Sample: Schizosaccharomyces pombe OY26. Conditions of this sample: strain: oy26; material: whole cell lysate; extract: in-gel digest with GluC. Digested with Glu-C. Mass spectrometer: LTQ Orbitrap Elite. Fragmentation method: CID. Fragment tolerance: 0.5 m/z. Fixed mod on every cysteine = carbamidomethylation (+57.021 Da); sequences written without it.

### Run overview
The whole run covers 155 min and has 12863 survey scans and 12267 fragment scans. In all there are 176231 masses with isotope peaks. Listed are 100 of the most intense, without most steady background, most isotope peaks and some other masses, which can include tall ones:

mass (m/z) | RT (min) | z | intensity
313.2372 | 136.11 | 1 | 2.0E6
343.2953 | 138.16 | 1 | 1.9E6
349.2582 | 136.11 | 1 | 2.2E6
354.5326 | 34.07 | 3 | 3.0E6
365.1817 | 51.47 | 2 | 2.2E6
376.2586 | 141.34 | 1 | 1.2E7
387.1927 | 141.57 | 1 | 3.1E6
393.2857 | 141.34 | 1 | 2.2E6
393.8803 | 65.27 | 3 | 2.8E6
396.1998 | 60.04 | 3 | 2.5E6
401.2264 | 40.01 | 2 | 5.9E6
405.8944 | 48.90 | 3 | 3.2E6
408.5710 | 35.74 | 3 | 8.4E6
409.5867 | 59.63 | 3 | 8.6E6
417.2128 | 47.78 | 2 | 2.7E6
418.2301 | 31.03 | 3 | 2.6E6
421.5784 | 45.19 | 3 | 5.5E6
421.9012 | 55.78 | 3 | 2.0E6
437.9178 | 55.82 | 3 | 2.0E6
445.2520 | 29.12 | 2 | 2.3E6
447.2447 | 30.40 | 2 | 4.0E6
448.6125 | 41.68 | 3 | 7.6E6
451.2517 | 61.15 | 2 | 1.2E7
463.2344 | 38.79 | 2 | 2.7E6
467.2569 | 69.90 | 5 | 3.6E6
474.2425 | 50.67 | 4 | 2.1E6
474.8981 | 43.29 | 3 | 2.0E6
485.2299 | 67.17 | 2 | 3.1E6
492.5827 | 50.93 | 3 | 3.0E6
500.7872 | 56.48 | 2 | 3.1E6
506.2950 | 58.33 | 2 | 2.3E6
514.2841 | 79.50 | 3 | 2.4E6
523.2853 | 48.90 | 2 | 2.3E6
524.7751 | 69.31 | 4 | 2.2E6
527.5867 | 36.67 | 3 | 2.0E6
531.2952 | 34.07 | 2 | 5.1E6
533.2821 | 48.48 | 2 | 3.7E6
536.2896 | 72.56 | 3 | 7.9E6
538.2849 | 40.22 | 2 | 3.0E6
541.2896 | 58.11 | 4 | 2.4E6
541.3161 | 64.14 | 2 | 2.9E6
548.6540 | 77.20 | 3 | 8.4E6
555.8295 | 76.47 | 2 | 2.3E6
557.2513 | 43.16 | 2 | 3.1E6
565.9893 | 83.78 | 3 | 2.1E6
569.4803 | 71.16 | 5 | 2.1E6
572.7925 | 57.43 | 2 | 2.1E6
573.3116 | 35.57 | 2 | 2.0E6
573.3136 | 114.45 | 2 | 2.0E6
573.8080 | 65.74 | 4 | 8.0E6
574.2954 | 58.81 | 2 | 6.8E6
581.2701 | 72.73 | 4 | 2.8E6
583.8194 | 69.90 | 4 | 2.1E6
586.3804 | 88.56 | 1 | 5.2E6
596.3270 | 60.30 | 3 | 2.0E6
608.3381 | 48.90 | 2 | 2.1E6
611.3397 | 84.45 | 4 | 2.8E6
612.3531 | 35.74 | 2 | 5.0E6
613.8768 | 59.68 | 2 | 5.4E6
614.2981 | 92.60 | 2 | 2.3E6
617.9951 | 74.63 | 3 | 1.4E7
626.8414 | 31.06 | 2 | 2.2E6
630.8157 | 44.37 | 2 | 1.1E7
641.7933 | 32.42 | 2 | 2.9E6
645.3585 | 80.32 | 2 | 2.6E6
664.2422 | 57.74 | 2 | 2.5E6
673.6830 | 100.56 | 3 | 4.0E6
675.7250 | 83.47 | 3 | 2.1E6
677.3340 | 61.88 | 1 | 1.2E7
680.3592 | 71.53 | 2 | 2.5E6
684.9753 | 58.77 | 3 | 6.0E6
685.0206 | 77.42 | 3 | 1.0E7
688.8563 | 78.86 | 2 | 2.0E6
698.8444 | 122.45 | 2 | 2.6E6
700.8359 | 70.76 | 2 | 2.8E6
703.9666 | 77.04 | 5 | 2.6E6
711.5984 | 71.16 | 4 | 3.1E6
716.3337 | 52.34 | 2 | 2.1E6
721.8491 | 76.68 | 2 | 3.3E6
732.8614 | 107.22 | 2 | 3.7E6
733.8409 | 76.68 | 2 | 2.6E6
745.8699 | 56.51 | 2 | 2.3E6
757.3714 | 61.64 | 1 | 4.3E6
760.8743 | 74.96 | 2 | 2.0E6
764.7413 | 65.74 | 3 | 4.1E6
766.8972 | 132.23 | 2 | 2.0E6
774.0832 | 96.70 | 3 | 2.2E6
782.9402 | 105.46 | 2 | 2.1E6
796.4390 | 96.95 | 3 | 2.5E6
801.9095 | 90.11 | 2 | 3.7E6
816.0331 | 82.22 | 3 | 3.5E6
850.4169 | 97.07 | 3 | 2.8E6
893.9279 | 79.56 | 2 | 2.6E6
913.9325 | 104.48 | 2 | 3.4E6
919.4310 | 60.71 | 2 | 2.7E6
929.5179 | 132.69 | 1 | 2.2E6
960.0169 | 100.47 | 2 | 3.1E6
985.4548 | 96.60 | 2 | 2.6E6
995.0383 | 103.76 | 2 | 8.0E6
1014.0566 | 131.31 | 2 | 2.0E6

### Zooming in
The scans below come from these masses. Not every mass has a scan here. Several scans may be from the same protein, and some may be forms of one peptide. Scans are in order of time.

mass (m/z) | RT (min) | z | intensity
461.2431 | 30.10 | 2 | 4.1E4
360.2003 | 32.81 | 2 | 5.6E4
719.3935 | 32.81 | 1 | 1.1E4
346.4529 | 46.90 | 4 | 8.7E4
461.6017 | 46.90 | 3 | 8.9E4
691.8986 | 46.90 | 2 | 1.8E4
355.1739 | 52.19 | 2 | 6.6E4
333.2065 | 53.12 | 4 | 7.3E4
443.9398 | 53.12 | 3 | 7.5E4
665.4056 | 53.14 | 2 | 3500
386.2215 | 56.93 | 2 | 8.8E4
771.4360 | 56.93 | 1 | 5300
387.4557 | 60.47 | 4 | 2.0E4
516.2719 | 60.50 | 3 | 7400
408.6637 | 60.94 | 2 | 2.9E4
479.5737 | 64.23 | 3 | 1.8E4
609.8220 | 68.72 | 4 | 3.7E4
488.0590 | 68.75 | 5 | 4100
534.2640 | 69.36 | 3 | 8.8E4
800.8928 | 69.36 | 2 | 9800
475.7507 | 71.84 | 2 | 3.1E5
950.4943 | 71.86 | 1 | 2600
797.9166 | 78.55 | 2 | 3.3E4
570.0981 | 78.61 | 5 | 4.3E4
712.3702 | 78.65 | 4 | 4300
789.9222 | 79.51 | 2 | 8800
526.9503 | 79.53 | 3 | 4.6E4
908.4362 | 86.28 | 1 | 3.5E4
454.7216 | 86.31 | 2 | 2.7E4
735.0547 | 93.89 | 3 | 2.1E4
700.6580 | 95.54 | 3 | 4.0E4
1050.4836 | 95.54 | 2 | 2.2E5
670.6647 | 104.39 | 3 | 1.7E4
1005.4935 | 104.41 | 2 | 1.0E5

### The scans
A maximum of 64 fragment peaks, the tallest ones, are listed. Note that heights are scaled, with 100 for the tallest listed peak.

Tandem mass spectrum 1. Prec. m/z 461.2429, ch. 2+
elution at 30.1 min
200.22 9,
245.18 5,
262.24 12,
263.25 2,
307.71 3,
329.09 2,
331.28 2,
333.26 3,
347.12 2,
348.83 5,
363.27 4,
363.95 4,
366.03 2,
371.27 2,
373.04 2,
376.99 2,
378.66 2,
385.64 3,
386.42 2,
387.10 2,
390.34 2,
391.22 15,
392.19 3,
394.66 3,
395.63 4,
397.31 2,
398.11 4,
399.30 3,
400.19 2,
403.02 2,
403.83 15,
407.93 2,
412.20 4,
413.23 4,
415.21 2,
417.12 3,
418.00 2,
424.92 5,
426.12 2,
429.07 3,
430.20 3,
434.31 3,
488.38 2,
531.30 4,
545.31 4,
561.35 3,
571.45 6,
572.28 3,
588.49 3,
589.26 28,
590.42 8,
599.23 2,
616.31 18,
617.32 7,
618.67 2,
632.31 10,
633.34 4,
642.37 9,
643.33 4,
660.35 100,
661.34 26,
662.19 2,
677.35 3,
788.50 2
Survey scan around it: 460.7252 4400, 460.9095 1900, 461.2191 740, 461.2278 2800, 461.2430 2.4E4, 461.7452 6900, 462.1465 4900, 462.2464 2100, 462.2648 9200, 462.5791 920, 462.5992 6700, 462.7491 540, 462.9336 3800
Fragment matches: y2 262.24; y3 333.26; y4 434.31; y5 531.30; b3 391.22; b5 589.26; b6 660.35; b6-H2O 642.37; a3 363.27; a5 561.35; a6 632.31; b3 isotope 392.19; b5 isotope 590.42; b6 isotope 661.34
Candidate sequences:
1. RYAPTAKD (99%)

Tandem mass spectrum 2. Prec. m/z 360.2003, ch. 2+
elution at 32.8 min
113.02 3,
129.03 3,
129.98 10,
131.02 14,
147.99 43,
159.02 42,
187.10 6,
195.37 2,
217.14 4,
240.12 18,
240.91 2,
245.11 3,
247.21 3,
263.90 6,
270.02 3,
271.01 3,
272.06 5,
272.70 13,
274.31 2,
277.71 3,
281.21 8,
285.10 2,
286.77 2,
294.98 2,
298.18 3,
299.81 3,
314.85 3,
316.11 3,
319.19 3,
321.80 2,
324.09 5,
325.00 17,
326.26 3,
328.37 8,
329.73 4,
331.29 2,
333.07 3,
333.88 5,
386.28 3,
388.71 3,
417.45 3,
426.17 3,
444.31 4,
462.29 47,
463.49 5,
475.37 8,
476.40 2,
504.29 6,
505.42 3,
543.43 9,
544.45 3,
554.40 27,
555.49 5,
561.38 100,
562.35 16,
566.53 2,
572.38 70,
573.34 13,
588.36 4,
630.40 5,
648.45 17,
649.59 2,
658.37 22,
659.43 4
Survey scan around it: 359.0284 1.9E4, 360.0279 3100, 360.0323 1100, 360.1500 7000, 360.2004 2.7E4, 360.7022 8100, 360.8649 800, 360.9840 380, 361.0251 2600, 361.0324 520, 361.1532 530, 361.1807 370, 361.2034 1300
Fragment matches: y1 147.99; y2 247.21; y4 462.29; y5 561.38; y5 2+ 281.21; y6 648.45; y6 2+ 325.00; b2 159.02; b4 386.28; b6 572.38; y4-H2O 444.31; y5-H2O 543.43; y6-H2O 630.40; b3-H2O 240.12; b6-H2O 554.40; a2 or y1-NH3 131.02; y5-H2O isotope 544.45; b6-H2O isotope 555.49; y5 isotope 562.35; b6 isotope 573.34; y6 isotope 649.59
Candidate sequences:
1. ASVKSVE (99%)

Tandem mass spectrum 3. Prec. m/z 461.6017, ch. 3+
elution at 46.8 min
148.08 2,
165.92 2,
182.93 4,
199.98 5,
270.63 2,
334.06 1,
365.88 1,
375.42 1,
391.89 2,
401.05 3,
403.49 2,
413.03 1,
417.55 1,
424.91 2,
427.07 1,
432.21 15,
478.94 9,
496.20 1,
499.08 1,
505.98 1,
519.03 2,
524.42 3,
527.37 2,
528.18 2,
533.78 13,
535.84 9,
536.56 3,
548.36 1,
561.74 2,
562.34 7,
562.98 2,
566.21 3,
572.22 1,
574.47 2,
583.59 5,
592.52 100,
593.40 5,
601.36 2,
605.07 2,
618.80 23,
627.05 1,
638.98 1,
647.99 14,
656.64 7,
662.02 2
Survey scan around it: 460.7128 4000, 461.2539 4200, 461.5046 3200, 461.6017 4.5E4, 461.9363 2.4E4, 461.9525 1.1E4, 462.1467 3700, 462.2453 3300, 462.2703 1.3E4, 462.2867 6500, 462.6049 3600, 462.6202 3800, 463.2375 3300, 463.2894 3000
Fragment matches: y1 148.08; y7 2+ 478.94; y8 2+ 535.84; y9 2+ 592.52; y10 2+ 656.64; b2 199.98; b5 524.42; b10 2+ 618.80; y10-H2O 3+ 432.21
Candidate sequences:
1. AQLNPKRKIWE (99%)

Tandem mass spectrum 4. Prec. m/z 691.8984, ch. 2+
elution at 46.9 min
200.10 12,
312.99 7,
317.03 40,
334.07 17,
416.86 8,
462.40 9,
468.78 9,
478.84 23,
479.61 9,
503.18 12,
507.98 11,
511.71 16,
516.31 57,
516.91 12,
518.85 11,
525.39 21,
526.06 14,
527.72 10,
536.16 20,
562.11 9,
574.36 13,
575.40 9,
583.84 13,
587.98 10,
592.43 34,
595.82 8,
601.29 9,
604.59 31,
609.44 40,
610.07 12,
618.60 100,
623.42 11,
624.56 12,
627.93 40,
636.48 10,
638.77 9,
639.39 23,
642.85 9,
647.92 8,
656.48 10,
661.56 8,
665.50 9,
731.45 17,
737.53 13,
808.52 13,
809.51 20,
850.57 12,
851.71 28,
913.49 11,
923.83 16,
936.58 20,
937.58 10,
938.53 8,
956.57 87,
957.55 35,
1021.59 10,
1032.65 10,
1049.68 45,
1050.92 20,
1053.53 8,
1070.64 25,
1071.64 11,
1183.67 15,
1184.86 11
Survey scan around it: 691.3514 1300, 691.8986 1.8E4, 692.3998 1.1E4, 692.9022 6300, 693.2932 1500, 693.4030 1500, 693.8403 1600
The same neutral mass as scan 3, at another charge and at about the same time. Recurring here: scan 3's b2, b10 2+, y7 2+, y9 2+ and y10 2+.
Fragment matches: y2 334.07; y5 731.45; y7 956.57; y7 2+ 478.84; y8 1070.64; y9 1183.67; y9 2+ 592.43; y10 2+ 656.48; b2 200.10; b3 312.99; b7 808.52; b8 936.58; b9 1049.68; b10 2+ 618.60; y8-NH3 1053.53; b9-NH3 1032.65; b8 isotope 937.58; y7 isotope 957.55; y8 isotope 1071.64; y9 isotope 1184.86
Candidate sequences:
1. AQLNPKRKIWE (99%)

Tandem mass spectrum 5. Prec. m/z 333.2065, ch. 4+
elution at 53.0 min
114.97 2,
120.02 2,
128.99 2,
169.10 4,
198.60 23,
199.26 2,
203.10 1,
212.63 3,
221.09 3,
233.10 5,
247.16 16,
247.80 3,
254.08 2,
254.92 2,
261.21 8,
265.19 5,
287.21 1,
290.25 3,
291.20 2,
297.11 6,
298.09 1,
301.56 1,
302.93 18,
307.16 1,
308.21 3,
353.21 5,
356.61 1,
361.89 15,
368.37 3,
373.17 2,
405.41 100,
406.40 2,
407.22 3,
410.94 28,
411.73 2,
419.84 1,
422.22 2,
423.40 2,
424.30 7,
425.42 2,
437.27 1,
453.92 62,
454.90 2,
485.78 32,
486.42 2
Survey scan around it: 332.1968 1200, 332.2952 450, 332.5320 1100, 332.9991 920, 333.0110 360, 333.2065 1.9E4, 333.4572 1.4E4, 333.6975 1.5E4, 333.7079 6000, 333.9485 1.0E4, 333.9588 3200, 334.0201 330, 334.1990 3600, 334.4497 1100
Fragment matches: y6 2+ 405.41; y7 2+ 453.92; y7 3+ 302.93; y10 3+ 410.94; b4 424.30; b5 2+ 261.21; b3-NH3 308.21; b4-NH3 407.22; b4 isotope 425.42
Candidate sequences:
1. VKPVPPFKRVY (99%)

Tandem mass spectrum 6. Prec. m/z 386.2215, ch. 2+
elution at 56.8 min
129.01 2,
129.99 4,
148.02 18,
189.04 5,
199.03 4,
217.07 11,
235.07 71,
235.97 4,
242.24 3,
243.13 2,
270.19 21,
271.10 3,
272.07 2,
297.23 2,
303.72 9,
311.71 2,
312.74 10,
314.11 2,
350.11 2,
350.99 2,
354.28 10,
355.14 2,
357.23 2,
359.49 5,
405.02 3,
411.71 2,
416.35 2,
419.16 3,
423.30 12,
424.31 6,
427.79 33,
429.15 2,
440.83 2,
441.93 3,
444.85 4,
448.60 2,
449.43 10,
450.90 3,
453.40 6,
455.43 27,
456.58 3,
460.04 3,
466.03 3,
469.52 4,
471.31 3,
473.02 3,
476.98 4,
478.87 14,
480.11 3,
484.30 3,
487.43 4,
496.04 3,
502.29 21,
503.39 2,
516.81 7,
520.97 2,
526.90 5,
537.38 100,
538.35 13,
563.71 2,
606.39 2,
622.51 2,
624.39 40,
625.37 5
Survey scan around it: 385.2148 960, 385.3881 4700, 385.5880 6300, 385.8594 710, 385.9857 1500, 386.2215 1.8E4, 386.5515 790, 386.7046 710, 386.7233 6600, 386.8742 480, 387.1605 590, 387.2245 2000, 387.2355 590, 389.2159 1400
Fragment matches: y1 148.02; y2 235.07; y5 502.29; b2 270.19; b4 424.31; b5 537.38; b6 624.39; b6 2+ 312.74; y2-H2O 217.07; y5-H2O 484.30; b6-H2O 606.39; a2 242.24; y5 isotope 503.39; b5 isotope 538.35; b6 isotope 625.37
Candidate sequences:
1. RLPGISE (98%)

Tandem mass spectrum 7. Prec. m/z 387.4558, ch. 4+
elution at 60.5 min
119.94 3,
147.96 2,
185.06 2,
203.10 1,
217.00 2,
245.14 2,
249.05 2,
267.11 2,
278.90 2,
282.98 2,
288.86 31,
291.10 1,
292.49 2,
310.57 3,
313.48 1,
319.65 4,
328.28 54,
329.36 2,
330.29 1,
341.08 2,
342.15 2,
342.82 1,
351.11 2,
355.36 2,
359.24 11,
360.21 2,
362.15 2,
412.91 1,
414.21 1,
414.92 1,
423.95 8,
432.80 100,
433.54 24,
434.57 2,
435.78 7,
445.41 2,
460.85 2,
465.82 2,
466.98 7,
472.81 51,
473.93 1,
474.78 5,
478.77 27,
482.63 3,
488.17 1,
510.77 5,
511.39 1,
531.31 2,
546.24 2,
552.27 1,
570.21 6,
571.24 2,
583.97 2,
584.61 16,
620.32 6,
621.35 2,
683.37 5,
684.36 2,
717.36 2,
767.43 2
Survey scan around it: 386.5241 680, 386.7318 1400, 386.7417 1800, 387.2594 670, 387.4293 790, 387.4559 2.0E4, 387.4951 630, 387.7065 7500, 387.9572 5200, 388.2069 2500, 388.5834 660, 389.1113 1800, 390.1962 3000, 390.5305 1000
Fragment matches: y1 147.96; y5 620.32; y7 2+ 432.80; y7 3+ 288.86; y9 2+ 510.77; y10 2+ 584.61; y12 3+ 478.77; b6 683.37; b6 2+ 342.15; y3-H2O 359.24; b3-H2O 362.15; Imm-F 119.94; y5 isotope 621.35; b6 isotope 684.36
Candidate sequences:
1. LEHFGVPFSRTKE (99%)

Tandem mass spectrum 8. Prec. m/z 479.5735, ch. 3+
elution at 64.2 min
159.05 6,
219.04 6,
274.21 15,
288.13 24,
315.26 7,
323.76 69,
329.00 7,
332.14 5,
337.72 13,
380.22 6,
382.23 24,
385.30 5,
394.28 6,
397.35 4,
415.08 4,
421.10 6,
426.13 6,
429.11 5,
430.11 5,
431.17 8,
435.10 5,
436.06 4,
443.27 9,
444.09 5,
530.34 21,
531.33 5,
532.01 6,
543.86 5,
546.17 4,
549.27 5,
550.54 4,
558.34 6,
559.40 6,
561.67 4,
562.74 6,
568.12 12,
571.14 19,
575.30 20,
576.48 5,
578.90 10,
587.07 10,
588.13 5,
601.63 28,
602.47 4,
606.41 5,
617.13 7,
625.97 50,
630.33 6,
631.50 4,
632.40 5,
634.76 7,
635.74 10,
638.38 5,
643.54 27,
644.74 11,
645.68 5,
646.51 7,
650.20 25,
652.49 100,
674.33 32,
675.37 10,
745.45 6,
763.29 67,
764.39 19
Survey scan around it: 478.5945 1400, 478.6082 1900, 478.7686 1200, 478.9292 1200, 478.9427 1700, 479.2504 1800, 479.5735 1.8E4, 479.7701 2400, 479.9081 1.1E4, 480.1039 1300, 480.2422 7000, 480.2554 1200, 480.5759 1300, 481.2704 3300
Fragment matches: y5 650.20; y6 763.29; y6 2+ 382.23; y10 2+ 625.97; b3 315.26; b5 575.30; b5 2+ 288.13; b6 674.33; b6 2+ 337.72; b10 2+ 571.14; b11 2+ 652.49; b11-H2O 2+ 643.54; a2 159.05; b5 isotope 576.48; y6 isotope 764.39
Candidate sequences:
1. SVKYPVIDHTYD (99%)

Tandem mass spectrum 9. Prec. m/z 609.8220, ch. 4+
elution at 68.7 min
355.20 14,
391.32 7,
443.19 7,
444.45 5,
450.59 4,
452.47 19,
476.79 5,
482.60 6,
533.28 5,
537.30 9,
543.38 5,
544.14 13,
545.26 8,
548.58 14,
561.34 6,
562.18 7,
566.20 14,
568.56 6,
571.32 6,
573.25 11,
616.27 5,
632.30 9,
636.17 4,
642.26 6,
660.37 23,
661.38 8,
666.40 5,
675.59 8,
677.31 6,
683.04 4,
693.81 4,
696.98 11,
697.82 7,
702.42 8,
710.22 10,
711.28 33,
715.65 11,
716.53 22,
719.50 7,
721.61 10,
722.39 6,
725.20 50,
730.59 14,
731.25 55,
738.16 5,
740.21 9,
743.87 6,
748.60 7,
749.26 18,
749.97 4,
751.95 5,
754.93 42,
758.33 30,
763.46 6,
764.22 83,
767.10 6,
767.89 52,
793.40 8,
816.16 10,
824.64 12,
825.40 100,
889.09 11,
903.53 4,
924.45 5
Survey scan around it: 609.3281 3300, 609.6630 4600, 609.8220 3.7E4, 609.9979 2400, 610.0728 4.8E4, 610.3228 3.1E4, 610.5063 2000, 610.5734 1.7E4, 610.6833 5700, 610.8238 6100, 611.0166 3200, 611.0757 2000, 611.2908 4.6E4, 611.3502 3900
Fragment matches: y7 793.40; y12 2+ 675.59; y13 2+ 711.28; y14 2+ 767.89; y15 2+ 825.40; y16 2+ 889.09; y17 2+ 924.45; b3 391.32; b6 660.37; b8 903.53; b8 2+ 452.47; b5-H2O 571.32; y11 2+ or a6 632.30; b14-H2O 2+ or b21 3+ 764.22; b6 isotope 661.38
Candidate sequences:
1. RYAPTAKDLASRDVVSRAMTVE (99%)

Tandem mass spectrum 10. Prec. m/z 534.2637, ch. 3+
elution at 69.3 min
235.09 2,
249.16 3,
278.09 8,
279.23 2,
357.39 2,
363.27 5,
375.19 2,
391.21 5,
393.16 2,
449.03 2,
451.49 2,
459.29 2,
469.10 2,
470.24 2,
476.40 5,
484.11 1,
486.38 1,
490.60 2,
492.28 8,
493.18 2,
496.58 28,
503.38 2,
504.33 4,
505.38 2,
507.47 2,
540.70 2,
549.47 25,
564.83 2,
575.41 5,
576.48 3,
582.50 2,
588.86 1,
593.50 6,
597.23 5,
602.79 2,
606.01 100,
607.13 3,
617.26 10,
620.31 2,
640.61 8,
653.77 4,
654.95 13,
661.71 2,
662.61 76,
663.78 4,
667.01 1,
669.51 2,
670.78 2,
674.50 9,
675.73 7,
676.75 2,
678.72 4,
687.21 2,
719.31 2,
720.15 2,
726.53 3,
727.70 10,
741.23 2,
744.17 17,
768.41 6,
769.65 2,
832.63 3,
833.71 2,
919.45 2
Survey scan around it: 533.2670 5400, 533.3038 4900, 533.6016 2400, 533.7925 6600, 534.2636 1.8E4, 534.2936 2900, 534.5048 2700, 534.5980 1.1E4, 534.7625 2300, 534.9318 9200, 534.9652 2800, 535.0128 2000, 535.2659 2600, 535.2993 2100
Fragment matches: y6 768.41; y7 2+ 449.03; y8 2+ 492.28; y9 2+ 549.47; y10 2+ 606.01; y11 2+ 662.61; y12 2+ 744.17; y12 3+ 496.58; b3 278.09; b4 391.21; b5 504.33; b13 2+ 727.70; b5 isotope 505.38
Candidate sequences:
1. GGYLLNSKGERFME (99%)

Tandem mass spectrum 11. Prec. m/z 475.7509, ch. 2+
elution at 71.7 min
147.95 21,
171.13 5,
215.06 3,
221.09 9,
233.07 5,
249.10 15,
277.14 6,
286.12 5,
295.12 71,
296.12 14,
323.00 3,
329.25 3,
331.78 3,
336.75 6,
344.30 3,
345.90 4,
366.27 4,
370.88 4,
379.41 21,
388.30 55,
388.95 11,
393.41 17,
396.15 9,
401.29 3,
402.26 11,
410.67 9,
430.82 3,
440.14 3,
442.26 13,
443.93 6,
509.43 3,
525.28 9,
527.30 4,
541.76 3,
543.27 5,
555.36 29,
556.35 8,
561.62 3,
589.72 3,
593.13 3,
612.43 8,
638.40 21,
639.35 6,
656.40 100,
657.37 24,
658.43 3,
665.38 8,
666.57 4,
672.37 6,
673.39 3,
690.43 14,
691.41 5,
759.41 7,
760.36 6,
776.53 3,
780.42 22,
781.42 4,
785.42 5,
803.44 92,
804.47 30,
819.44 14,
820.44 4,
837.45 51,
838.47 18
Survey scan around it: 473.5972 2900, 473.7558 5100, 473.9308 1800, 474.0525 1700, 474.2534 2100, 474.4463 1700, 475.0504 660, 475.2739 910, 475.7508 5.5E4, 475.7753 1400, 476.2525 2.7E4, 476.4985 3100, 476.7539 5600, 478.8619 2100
Fragment matches: y1 147.95; y2 295.12; y3 396.15; y5 665.38; y6 780.42; y7 837.45; b2 171.13; b3 286.12; b4 442.26; b5 555.36; b6 656.40; b7 803.44; b7 2+ 402.26; y2-H2O 277.14; y7-H2O 819.44; b6-H2O 638.40; b7-H2O 785.42; b5 isotope 556.35; b6 isotope 657.37; y5 isotope 666.57; y6 isotope 781.42; b7 isotope 804.47; y7 isotope 838.47
Candidate sequences:
1. IGDRLTFE (99%)

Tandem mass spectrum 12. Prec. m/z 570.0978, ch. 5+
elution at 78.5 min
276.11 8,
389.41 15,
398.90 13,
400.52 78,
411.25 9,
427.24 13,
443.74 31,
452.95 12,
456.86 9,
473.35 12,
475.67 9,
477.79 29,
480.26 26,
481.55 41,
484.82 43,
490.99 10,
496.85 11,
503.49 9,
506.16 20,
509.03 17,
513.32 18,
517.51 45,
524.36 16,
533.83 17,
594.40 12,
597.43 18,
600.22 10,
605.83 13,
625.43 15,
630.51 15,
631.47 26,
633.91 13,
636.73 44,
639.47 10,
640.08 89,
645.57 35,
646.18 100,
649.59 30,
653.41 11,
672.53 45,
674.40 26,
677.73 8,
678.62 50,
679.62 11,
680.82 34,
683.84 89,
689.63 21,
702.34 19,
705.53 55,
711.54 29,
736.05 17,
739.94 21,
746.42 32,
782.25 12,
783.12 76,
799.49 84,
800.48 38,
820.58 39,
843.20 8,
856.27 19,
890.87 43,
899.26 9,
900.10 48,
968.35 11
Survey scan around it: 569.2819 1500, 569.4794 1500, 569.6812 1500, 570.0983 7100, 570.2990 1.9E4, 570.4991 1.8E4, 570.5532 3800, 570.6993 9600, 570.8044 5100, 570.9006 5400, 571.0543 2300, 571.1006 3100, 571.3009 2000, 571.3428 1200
Fragment matches: y2 276.11; y3 389.41; y5 631.47; y6 702.34; y7 799.49; y7 2+ 400.52; y13 2+ 746.42; b5 427.24; b6 524.36; b7 653.41; b10 2+ 517.51; b11 2+ 597.43; b12 2+ 678.62; b15 2+ 856.27; b17 2+ 968.35; y11 2+ or a7 625.43; y12 2+ or y17 3+ 689.63; y7 isotope 800.48
Candidate sequences:
1. GRGVGPEKDHCYLQLSHLPAEILKE (99%)

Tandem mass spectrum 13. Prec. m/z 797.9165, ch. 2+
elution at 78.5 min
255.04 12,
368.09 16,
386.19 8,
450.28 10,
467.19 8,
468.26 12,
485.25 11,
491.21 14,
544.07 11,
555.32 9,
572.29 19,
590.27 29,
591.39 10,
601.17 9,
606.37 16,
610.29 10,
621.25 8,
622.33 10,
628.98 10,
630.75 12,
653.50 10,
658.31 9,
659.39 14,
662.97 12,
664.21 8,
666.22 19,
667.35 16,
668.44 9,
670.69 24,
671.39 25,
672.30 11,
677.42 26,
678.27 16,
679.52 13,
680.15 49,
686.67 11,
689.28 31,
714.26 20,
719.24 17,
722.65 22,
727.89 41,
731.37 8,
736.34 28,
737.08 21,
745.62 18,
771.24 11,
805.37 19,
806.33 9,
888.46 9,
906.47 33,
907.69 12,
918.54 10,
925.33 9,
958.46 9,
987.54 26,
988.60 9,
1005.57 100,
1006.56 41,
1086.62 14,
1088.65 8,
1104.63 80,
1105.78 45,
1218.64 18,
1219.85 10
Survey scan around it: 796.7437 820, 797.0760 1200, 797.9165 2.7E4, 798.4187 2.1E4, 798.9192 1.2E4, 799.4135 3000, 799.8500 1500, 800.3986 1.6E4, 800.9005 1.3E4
Fragment matches: y5 491.21; y6 590.27; y7 689.28; y9 918.54; b5 606.37; b6 677.42; b7 805.37; b8 906.47; b9 1005.57; b10 1104.63; b11 1218.64; y6-H2O 572.29; y7-H2O 671.39; b6-H2O 659.39; b8-H2O 888.46; b9-H2O 987.54; b10-H2O 1086.62; a4 450.28; y6 isotope 591.39; y7-H2O isotope 672.30; b7 isotope 806.33; b9-H2O isotope 988.60; b9 isotope 1006.56; b10 isotope 1105.78
Candidate sequences:
1. LGFCKAQTVVNGTLS (99%)

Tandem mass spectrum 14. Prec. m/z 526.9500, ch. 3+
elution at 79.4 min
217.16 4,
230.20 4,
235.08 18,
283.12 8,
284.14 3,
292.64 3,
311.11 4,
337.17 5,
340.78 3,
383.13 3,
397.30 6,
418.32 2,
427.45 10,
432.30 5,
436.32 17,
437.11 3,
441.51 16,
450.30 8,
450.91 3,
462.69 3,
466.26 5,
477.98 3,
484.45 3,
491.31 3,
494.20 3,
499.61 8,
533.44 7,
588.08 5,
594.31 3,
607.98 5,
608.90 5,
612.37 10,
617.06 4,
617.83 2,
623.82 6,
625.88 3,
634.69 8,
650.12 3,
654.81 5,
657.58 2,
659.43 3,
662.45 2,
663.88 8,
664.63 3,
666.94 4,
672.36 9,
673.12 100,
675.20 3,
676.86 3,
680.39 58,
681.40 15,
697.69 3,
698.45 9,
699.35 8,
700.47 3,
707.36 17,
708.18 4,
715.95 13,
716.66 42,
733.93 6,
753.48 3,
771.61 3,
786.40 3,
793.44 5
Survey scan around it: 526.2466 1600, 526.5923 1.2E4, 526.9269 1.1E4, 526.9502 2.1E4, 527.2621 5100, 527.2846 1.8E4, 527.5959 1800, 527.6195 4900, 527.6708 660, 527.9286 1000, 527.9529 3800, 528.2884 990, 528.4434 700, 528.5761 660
Fragment matches: y2 235.08; y6 680.39; y7 793.44; y7 2+ 397.30; b2 230.20; b6 612.37; b8 786.40; b9 2+ 450.30; b13 2+ 673.12; b14 2+ 716.66; b6-H2O 594.31; b14-H2O 2+ 707.36
Candidate sequences:
1. TKEGPVSSLFKAVSE (99%)

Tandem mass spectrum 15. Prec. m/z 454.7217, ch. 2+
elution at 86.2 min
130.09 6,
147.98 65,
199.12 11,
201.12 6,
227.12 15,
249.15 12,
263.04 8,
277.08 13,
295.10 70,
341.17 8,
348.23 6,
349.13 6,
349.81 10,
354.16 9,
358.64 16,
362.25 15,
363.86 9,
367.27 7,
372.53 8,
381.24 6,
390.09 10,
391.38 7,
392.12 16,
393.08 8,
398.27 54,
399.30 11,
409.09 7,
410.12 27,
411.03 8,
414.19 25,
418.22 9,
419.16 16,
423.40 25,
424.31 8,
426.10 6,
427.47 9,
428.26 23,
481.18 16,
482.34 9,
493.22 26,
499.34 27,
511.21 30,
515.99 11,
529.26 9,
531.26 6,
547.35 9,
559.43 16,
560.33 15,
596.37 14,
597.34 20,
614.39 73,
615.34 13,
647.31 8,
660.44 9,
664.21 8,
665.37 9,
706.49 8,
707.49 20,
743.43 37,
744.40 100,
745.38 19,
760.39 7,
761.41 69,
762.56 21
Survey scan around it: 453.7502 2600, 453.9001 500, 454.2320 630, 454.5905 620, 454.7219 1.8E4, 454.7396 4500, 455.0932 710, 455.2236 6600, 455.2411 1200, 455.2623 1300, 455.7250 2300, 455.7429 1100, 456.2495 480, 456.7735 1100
Fragment matches: y1 147.98; y2 295.10; y3 410.12; y4 511.21; b2 227.12; b4 398.27; b5 499.34; b6 614.39; b7 761.41; y1-H2O 130.09; y2-H2O 277.08; y3-H2O 392.12; y4-H2O 493.22; b4-NH3 381.24; b6-H2O 596.37; b6-NH3 597.34; b7-H2O 743.43; b7-NH3 744.40; a2 199.12; b4 isotope 399.30; y3 isotope 411.03; b6 isotope 615.34; b7-NH3 isotope 745.38; b7 isotope 762.56
Candidate sequences:
1. LLGNTDFE (99%)

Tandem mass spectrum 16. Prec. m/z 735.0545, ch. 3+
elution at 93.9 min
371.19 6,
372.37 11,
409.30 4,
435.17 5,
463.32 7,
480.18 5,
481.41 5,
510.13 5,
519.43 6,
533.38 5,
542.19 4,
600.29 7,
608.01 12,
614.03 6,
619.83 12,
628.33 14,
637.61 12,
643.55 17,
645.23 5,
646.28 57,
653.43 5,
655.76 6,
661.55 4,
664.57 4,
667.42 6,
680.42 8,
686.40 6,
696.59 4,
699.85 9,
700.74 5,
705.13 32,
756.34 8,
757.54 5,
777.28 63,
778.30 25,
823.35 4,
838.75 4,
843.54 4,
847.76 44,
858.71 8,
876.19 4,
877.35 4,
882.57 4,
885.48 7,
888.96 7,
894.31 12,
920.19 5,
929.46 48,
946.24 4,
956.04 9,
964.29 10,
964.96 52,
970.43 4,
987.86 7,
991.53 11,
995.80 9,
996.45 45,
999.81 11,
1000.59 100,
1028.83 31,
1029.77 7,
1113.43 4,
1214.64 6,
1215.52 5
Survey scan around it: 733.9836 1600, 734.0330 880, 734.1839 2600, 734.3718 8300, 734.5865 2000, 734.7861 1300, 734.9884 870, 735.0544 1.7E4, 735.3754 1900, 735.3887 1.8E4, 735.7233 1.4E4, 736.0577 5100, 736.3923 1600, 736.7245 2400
Fragment matches: y5 510.13; y7 680.42; y8 777.28; y17 2+ 888.96; y19 2+ 996.45; b5 542.19; b8 843.54; b11 1214.64; b16 2+ 847.76; b17 2+ 929.46; b17 3+ 619.83; b18 2+ 964.96; b18 3+ 643.55; b19 2+ 999.81; b20 2+ 1028.83; b4-H2O 409.30; b6-H2O 653.43; b13-H2O 2+ 705.13; b11 2+ or y12-H2O 2+ 608.01; b19-NH3 2+ or b19-H2O 2+ 991.53; y8 isotope 778.30; b11 isotope 1215.52
Candidate sequences:
1. VLTIDEN[Deamidated]GKDKIVPGLYAAGE (80%)

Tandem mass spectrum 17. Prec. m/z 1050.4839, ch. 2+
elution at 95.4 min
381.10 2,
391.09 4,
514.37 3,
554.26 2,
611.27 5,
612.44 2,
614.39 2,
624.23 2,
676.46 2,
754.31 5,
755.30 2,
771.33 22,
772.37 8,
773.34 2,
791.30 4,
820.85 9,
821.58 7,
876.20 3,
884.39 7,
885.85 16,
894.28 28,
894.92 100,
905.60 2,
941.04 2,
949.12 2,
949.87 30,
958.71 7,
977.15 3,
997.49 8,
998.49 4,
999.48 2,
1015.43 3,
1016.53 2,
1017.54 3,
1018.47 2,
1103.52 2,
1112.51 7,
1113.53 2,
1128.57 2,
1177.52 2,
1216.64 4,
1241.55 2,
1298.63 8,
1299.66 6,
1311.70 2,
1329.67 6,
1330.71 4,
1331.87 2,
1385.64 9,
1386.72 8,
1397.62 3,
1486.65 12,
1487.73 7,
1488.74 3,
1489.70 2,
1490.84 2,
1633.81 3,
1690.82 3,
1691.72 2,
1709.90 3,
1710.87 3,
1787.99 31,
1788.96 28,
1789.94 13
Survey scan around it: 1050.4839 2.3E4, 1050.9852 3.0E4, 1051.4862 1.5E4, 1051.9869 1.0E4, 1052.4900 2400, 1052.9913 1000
Fragment matches: y3 391.09; y4 554.26; y5 611.27; y6 771.33; y7 884.39; y8 997.49; y9 1112.51; y11 1298.63; y12 1385.64; y13 1486.65; y14 1633.81; y15 1690.82; y16 1787.99; y16 2+ 894.28; b6 614.39; b11 1103.52; b12 1216.64; b13 1329.67; b14 1489.70; b16 1709.90; y6-NH3 754.31; b13-H2O 1311.70; y16-H2O 2+ or y16-NH3 2+ 885.85; y17-H2O 2+ or y17-NH3 2+ 949.87; y5 isotope 612.44; y6-NH3 isotope 755.30; y6 isotope 772.37; y8 isotope 998.49; y9 isotope 1113.53; y11 isotope 1299.66; b13 isotope 1330.71; y12 isotope 1386.72; y13 isotope 1487.73; b14 isotope 1490.84; b16 isotope 1710.87; y16 isotope 1788.96
Candidate sequences:
1. AIQPGFTSGEDLICGYKDE (99%)

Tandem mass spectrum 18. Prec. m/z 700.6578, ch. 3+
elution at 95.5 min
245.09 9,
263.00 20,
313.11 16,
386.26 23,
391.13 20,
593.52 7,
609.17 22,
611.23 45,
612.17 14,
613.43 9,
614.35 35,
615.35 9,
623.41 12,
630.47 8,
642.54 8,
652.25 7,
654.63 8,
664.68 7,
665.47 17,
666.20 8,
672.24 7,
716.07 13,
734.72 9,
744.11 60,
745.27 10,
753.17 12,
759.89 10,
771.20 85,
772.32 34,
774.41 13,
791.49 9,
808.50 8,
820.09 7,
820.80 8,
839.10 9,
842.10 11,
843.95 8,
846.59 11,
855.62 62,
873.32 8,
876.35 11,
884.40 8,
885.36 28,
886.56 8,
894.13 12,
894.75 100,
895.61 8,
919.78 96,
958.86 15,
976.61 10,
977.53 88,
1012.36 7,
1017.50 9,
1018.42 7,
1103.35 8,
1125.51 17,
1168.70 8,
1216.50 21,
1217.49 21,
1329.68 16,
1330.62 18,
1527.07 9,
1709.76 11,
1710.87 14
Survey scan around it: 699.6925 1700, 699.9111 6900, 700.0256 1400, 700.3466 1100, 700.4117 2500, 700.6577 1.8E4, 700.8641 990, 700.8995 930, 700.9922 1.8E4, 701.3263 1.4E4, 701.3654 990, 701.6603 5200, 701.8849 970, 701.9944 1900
Same neutral mass as scan 17, at another charge and at about the same time. Shared peaks include that scan's b12, b13, b16, y3, y5, y6, y7 and y16 2+.
Fragment matches: y2 263.00; y3 391.13; y5 611.23; y6 771.20; y6 2+ 386.26; y7 884.40; y13 2+ 744.11; y16 2+ 894.75; y17 2+ 958.86; b3 313.11; b6 614.35; b11 1103.35; b12 1216.50; b12 2+ 609.17; b13 1329.68; b13 2+ 665.47; b16 1709.76; b16 2+ 855.62; b17 2+ 919.78; y2-H2O 245.09; y6-H2O 753.17; y13-H2O 2+ 734.72; y14-H2O 2+ 808.50; y16-H2O 2+ 885.36; y5 isotope 612.17; b6 isotope 615.35; y6 isotope 772.32; b16 isotope 1710.87
Candidate sequences:
1. AIQPGFTSGEDLICGYKDE (98%)

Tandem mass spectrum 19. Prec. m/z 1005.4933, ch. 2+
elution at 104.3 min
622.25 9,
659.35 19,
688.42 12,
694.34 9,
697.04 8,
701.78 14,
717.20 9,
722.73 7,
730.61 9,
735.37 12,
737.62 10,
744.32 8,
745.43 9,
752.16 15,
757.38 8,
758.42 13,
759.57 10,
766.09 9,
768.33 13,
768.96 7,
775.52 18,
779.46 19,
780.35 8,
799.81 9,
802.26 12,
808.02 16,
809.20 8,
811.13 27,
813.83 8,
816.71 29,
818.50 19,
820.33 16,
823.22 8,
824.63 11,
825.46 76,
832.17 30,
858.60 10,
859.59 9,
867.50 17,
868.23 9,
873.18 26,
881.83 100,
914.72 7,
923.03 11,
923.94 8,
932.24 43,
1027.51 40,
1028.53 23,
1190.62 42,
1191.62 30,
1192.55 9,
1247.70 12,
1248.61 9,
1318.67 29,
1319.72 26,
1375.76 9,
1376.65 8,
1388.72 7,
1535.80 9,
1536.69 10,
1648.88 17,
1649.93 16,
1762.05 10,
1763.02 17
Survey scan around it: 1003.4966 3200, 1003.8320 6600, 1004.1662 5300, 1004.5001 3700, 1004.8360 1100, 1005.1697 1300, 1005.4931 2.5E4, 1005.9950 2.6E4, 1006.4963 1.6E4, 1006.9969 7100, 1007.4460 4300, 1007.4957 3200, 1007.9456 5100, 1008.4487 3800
Fragment matches: y8 820.33; y15 2+ 818.50; b5 659.35; b9 1027.51; b10 1190.62; b11 1247.70; b12 1318.67; b13 1375.76; b13 2+ 688.42; b14 1535.80; b14 2+ 768.33; b15 1648.88; y17 2+ or b17 2+ 932.24; b9 isotope 1028.53; b10 isotope 1191.62; b11 isotope 1248.61; b12 isotope 1319.72; b13 isotope 1376.65; b14 isotope 1536.69; b15 isotope 1649.93
Candidate sequences:
1. FVQFHPTGIYGAGCLITE (99%)

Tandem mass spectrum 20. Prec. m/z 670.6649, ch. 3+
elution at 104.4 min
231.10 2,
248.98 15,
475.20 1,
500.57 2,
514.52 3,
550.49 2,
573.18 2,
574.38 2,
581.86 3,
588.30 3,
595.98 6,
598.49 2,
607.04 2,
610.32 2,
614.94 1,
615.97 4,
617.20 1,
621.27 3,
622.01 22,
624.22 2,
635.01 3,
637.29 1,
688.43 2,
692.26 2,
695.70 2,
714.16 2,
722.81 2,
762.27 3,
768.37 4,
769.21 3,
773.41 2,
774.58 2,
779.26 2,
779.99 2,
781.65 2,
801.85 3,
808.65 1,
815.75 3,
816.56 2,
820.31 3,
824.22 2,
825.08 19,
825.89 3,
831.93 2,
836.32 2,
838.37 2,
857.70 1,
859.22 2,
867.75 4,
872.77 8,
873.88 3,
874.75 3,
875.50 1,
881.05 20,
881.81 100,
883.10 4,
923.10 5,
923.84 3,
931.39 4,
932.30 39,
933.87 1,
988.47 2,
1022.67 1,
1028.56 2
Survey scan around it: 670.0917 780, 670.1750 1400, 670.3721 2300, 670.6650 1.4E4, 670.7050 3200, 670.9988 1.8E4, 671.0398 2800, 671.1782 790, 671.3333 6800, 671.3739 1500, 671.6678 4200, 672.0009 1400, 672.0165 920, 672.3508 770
Fragment matches: y2 248.98; y8 820.31; b11 2+ 624.22; b14 2+ 768.37; b15 2+ 825.08; b16 2+ 881.81; y17 2+ or b17 2+ 932.30
Candidate sequences:
1. FVQFHPTGIYGAGCLITE (99%)

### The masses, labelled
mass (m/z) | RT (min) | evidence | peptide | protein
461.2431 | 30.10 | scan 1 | RYAPTAKD | sdh1
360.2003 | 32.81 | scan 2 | ASVKSVE | SPAC30C2.04
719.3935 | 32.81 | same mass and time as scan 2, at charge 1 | ASVKSVE | SPAC30C2.04
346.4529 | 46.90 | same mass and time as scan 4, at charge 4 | AQLNPKRKIWE | SPAC30C2.04
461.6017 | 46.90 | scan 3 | AQLNPKRKIWE | SPAC30C2.04
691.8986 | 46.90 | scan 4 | AQLNPKRKIWE | SPAC30C2.04
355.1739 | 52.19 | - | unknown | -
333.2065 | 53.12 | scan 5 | VKPVPPFKRVY | sdh1
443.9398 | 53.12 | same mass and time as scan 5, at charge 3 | VKPVPPFKRVY | sdh1
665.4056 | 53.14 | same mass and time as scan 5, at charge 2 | VKPVPPFKRVY | sdh1
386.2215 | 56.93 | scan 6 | RLPGISE | sdh1
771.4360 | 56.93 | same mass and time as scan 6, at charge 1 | RLPGISE | sdh1
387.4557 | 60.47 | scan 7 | LEHFGVPFSRTKE | sdh1
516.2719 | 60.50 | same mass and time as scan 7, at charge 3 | LEHFGVPFSRTKE | sdh1
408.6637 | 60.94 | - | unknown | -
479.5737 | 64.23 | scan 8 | SVKYPVIDHTYD | sdh1
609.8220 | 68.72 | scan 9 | RYAPTAKDLASRDVVSRAMTVE | sdh1
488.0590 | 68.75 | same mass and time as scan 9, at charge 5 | RYAPTAKDLASRDVVSRAMTVE | sdh1
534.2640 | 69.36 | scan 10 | GGYLLNSKGERFME | sdh1
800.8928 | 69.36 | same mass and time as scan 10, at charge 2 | GGYLLNSKGERFME | sdh1
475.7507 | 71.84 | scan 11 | IGDRLTFE | SPAC30C2.04
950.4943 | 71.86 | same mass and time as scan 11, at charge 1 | IGDRLTFE | SPAC30C2.04
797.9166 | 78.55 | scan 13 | LGFCKAQTVVNGTLS | SPAC30C2.04
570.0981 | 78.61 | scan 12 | GRGVGPEKDHCYLQLSHLPAEILKE | sdh1
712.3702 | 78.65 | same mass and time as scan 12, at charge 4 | GRGVGPEKDHCYLQLSHLPAEILKE | sdh1
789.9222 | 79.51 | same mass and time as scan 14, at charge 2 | TKEGPVSSLFKAVSE | SPAC30C2.04
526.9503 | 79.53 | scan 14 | TKEGPVSSLFKAVSE | SPAC30C2.04
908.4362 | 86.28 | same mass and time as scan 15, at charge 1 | LLGNTDFE | SPAC30C2.04
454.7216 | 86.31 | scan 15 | LLGNTDFE | SPAC30C2.04
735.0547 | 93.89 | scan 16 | VLTIDEN[Deamidated]GKDKIVPGLYAAGE (uncertain) | sdh1, if the peptide is right
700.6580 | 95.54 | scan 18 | AIQPGFTSGEDLICGYKDE | SPAC30C2.04
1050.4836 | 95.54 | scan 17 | AIQPGFTSGEDLICGYKDE | SPAC30C2.04
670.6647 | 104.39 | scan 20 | FVQFHPTGIYGAGCLITE | sdh1
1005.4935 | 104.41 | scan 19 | FVQFHPTGIYGAGCLITE | sdh1

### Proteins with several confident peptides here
- Scans 1, 5, 6, 7, 8, 9, 10, 12, 19 and 20: 9 peptides of Probable succinate dehydrogenase [ubiquinone] flavoprotein subunit, mitochondrial (sdh1, Q9UTJ7). These scans cover residues 45-56, 146-158, 285-302, 308-343, 347-378 and 631-641 of its 641 residues. Scan 16 may belong here too.
- Scans 2, 3, 4, 11, 13, 14, 15, 17 and 18: 7 peptides of tRNA-aminoacylation cofactor arc1 (SPAC30C2.04, Q9P6K7). These scans cover residues 78-92, 97-104, 229-235, 377-384, 393-422 and 436-450 of its 450 residues.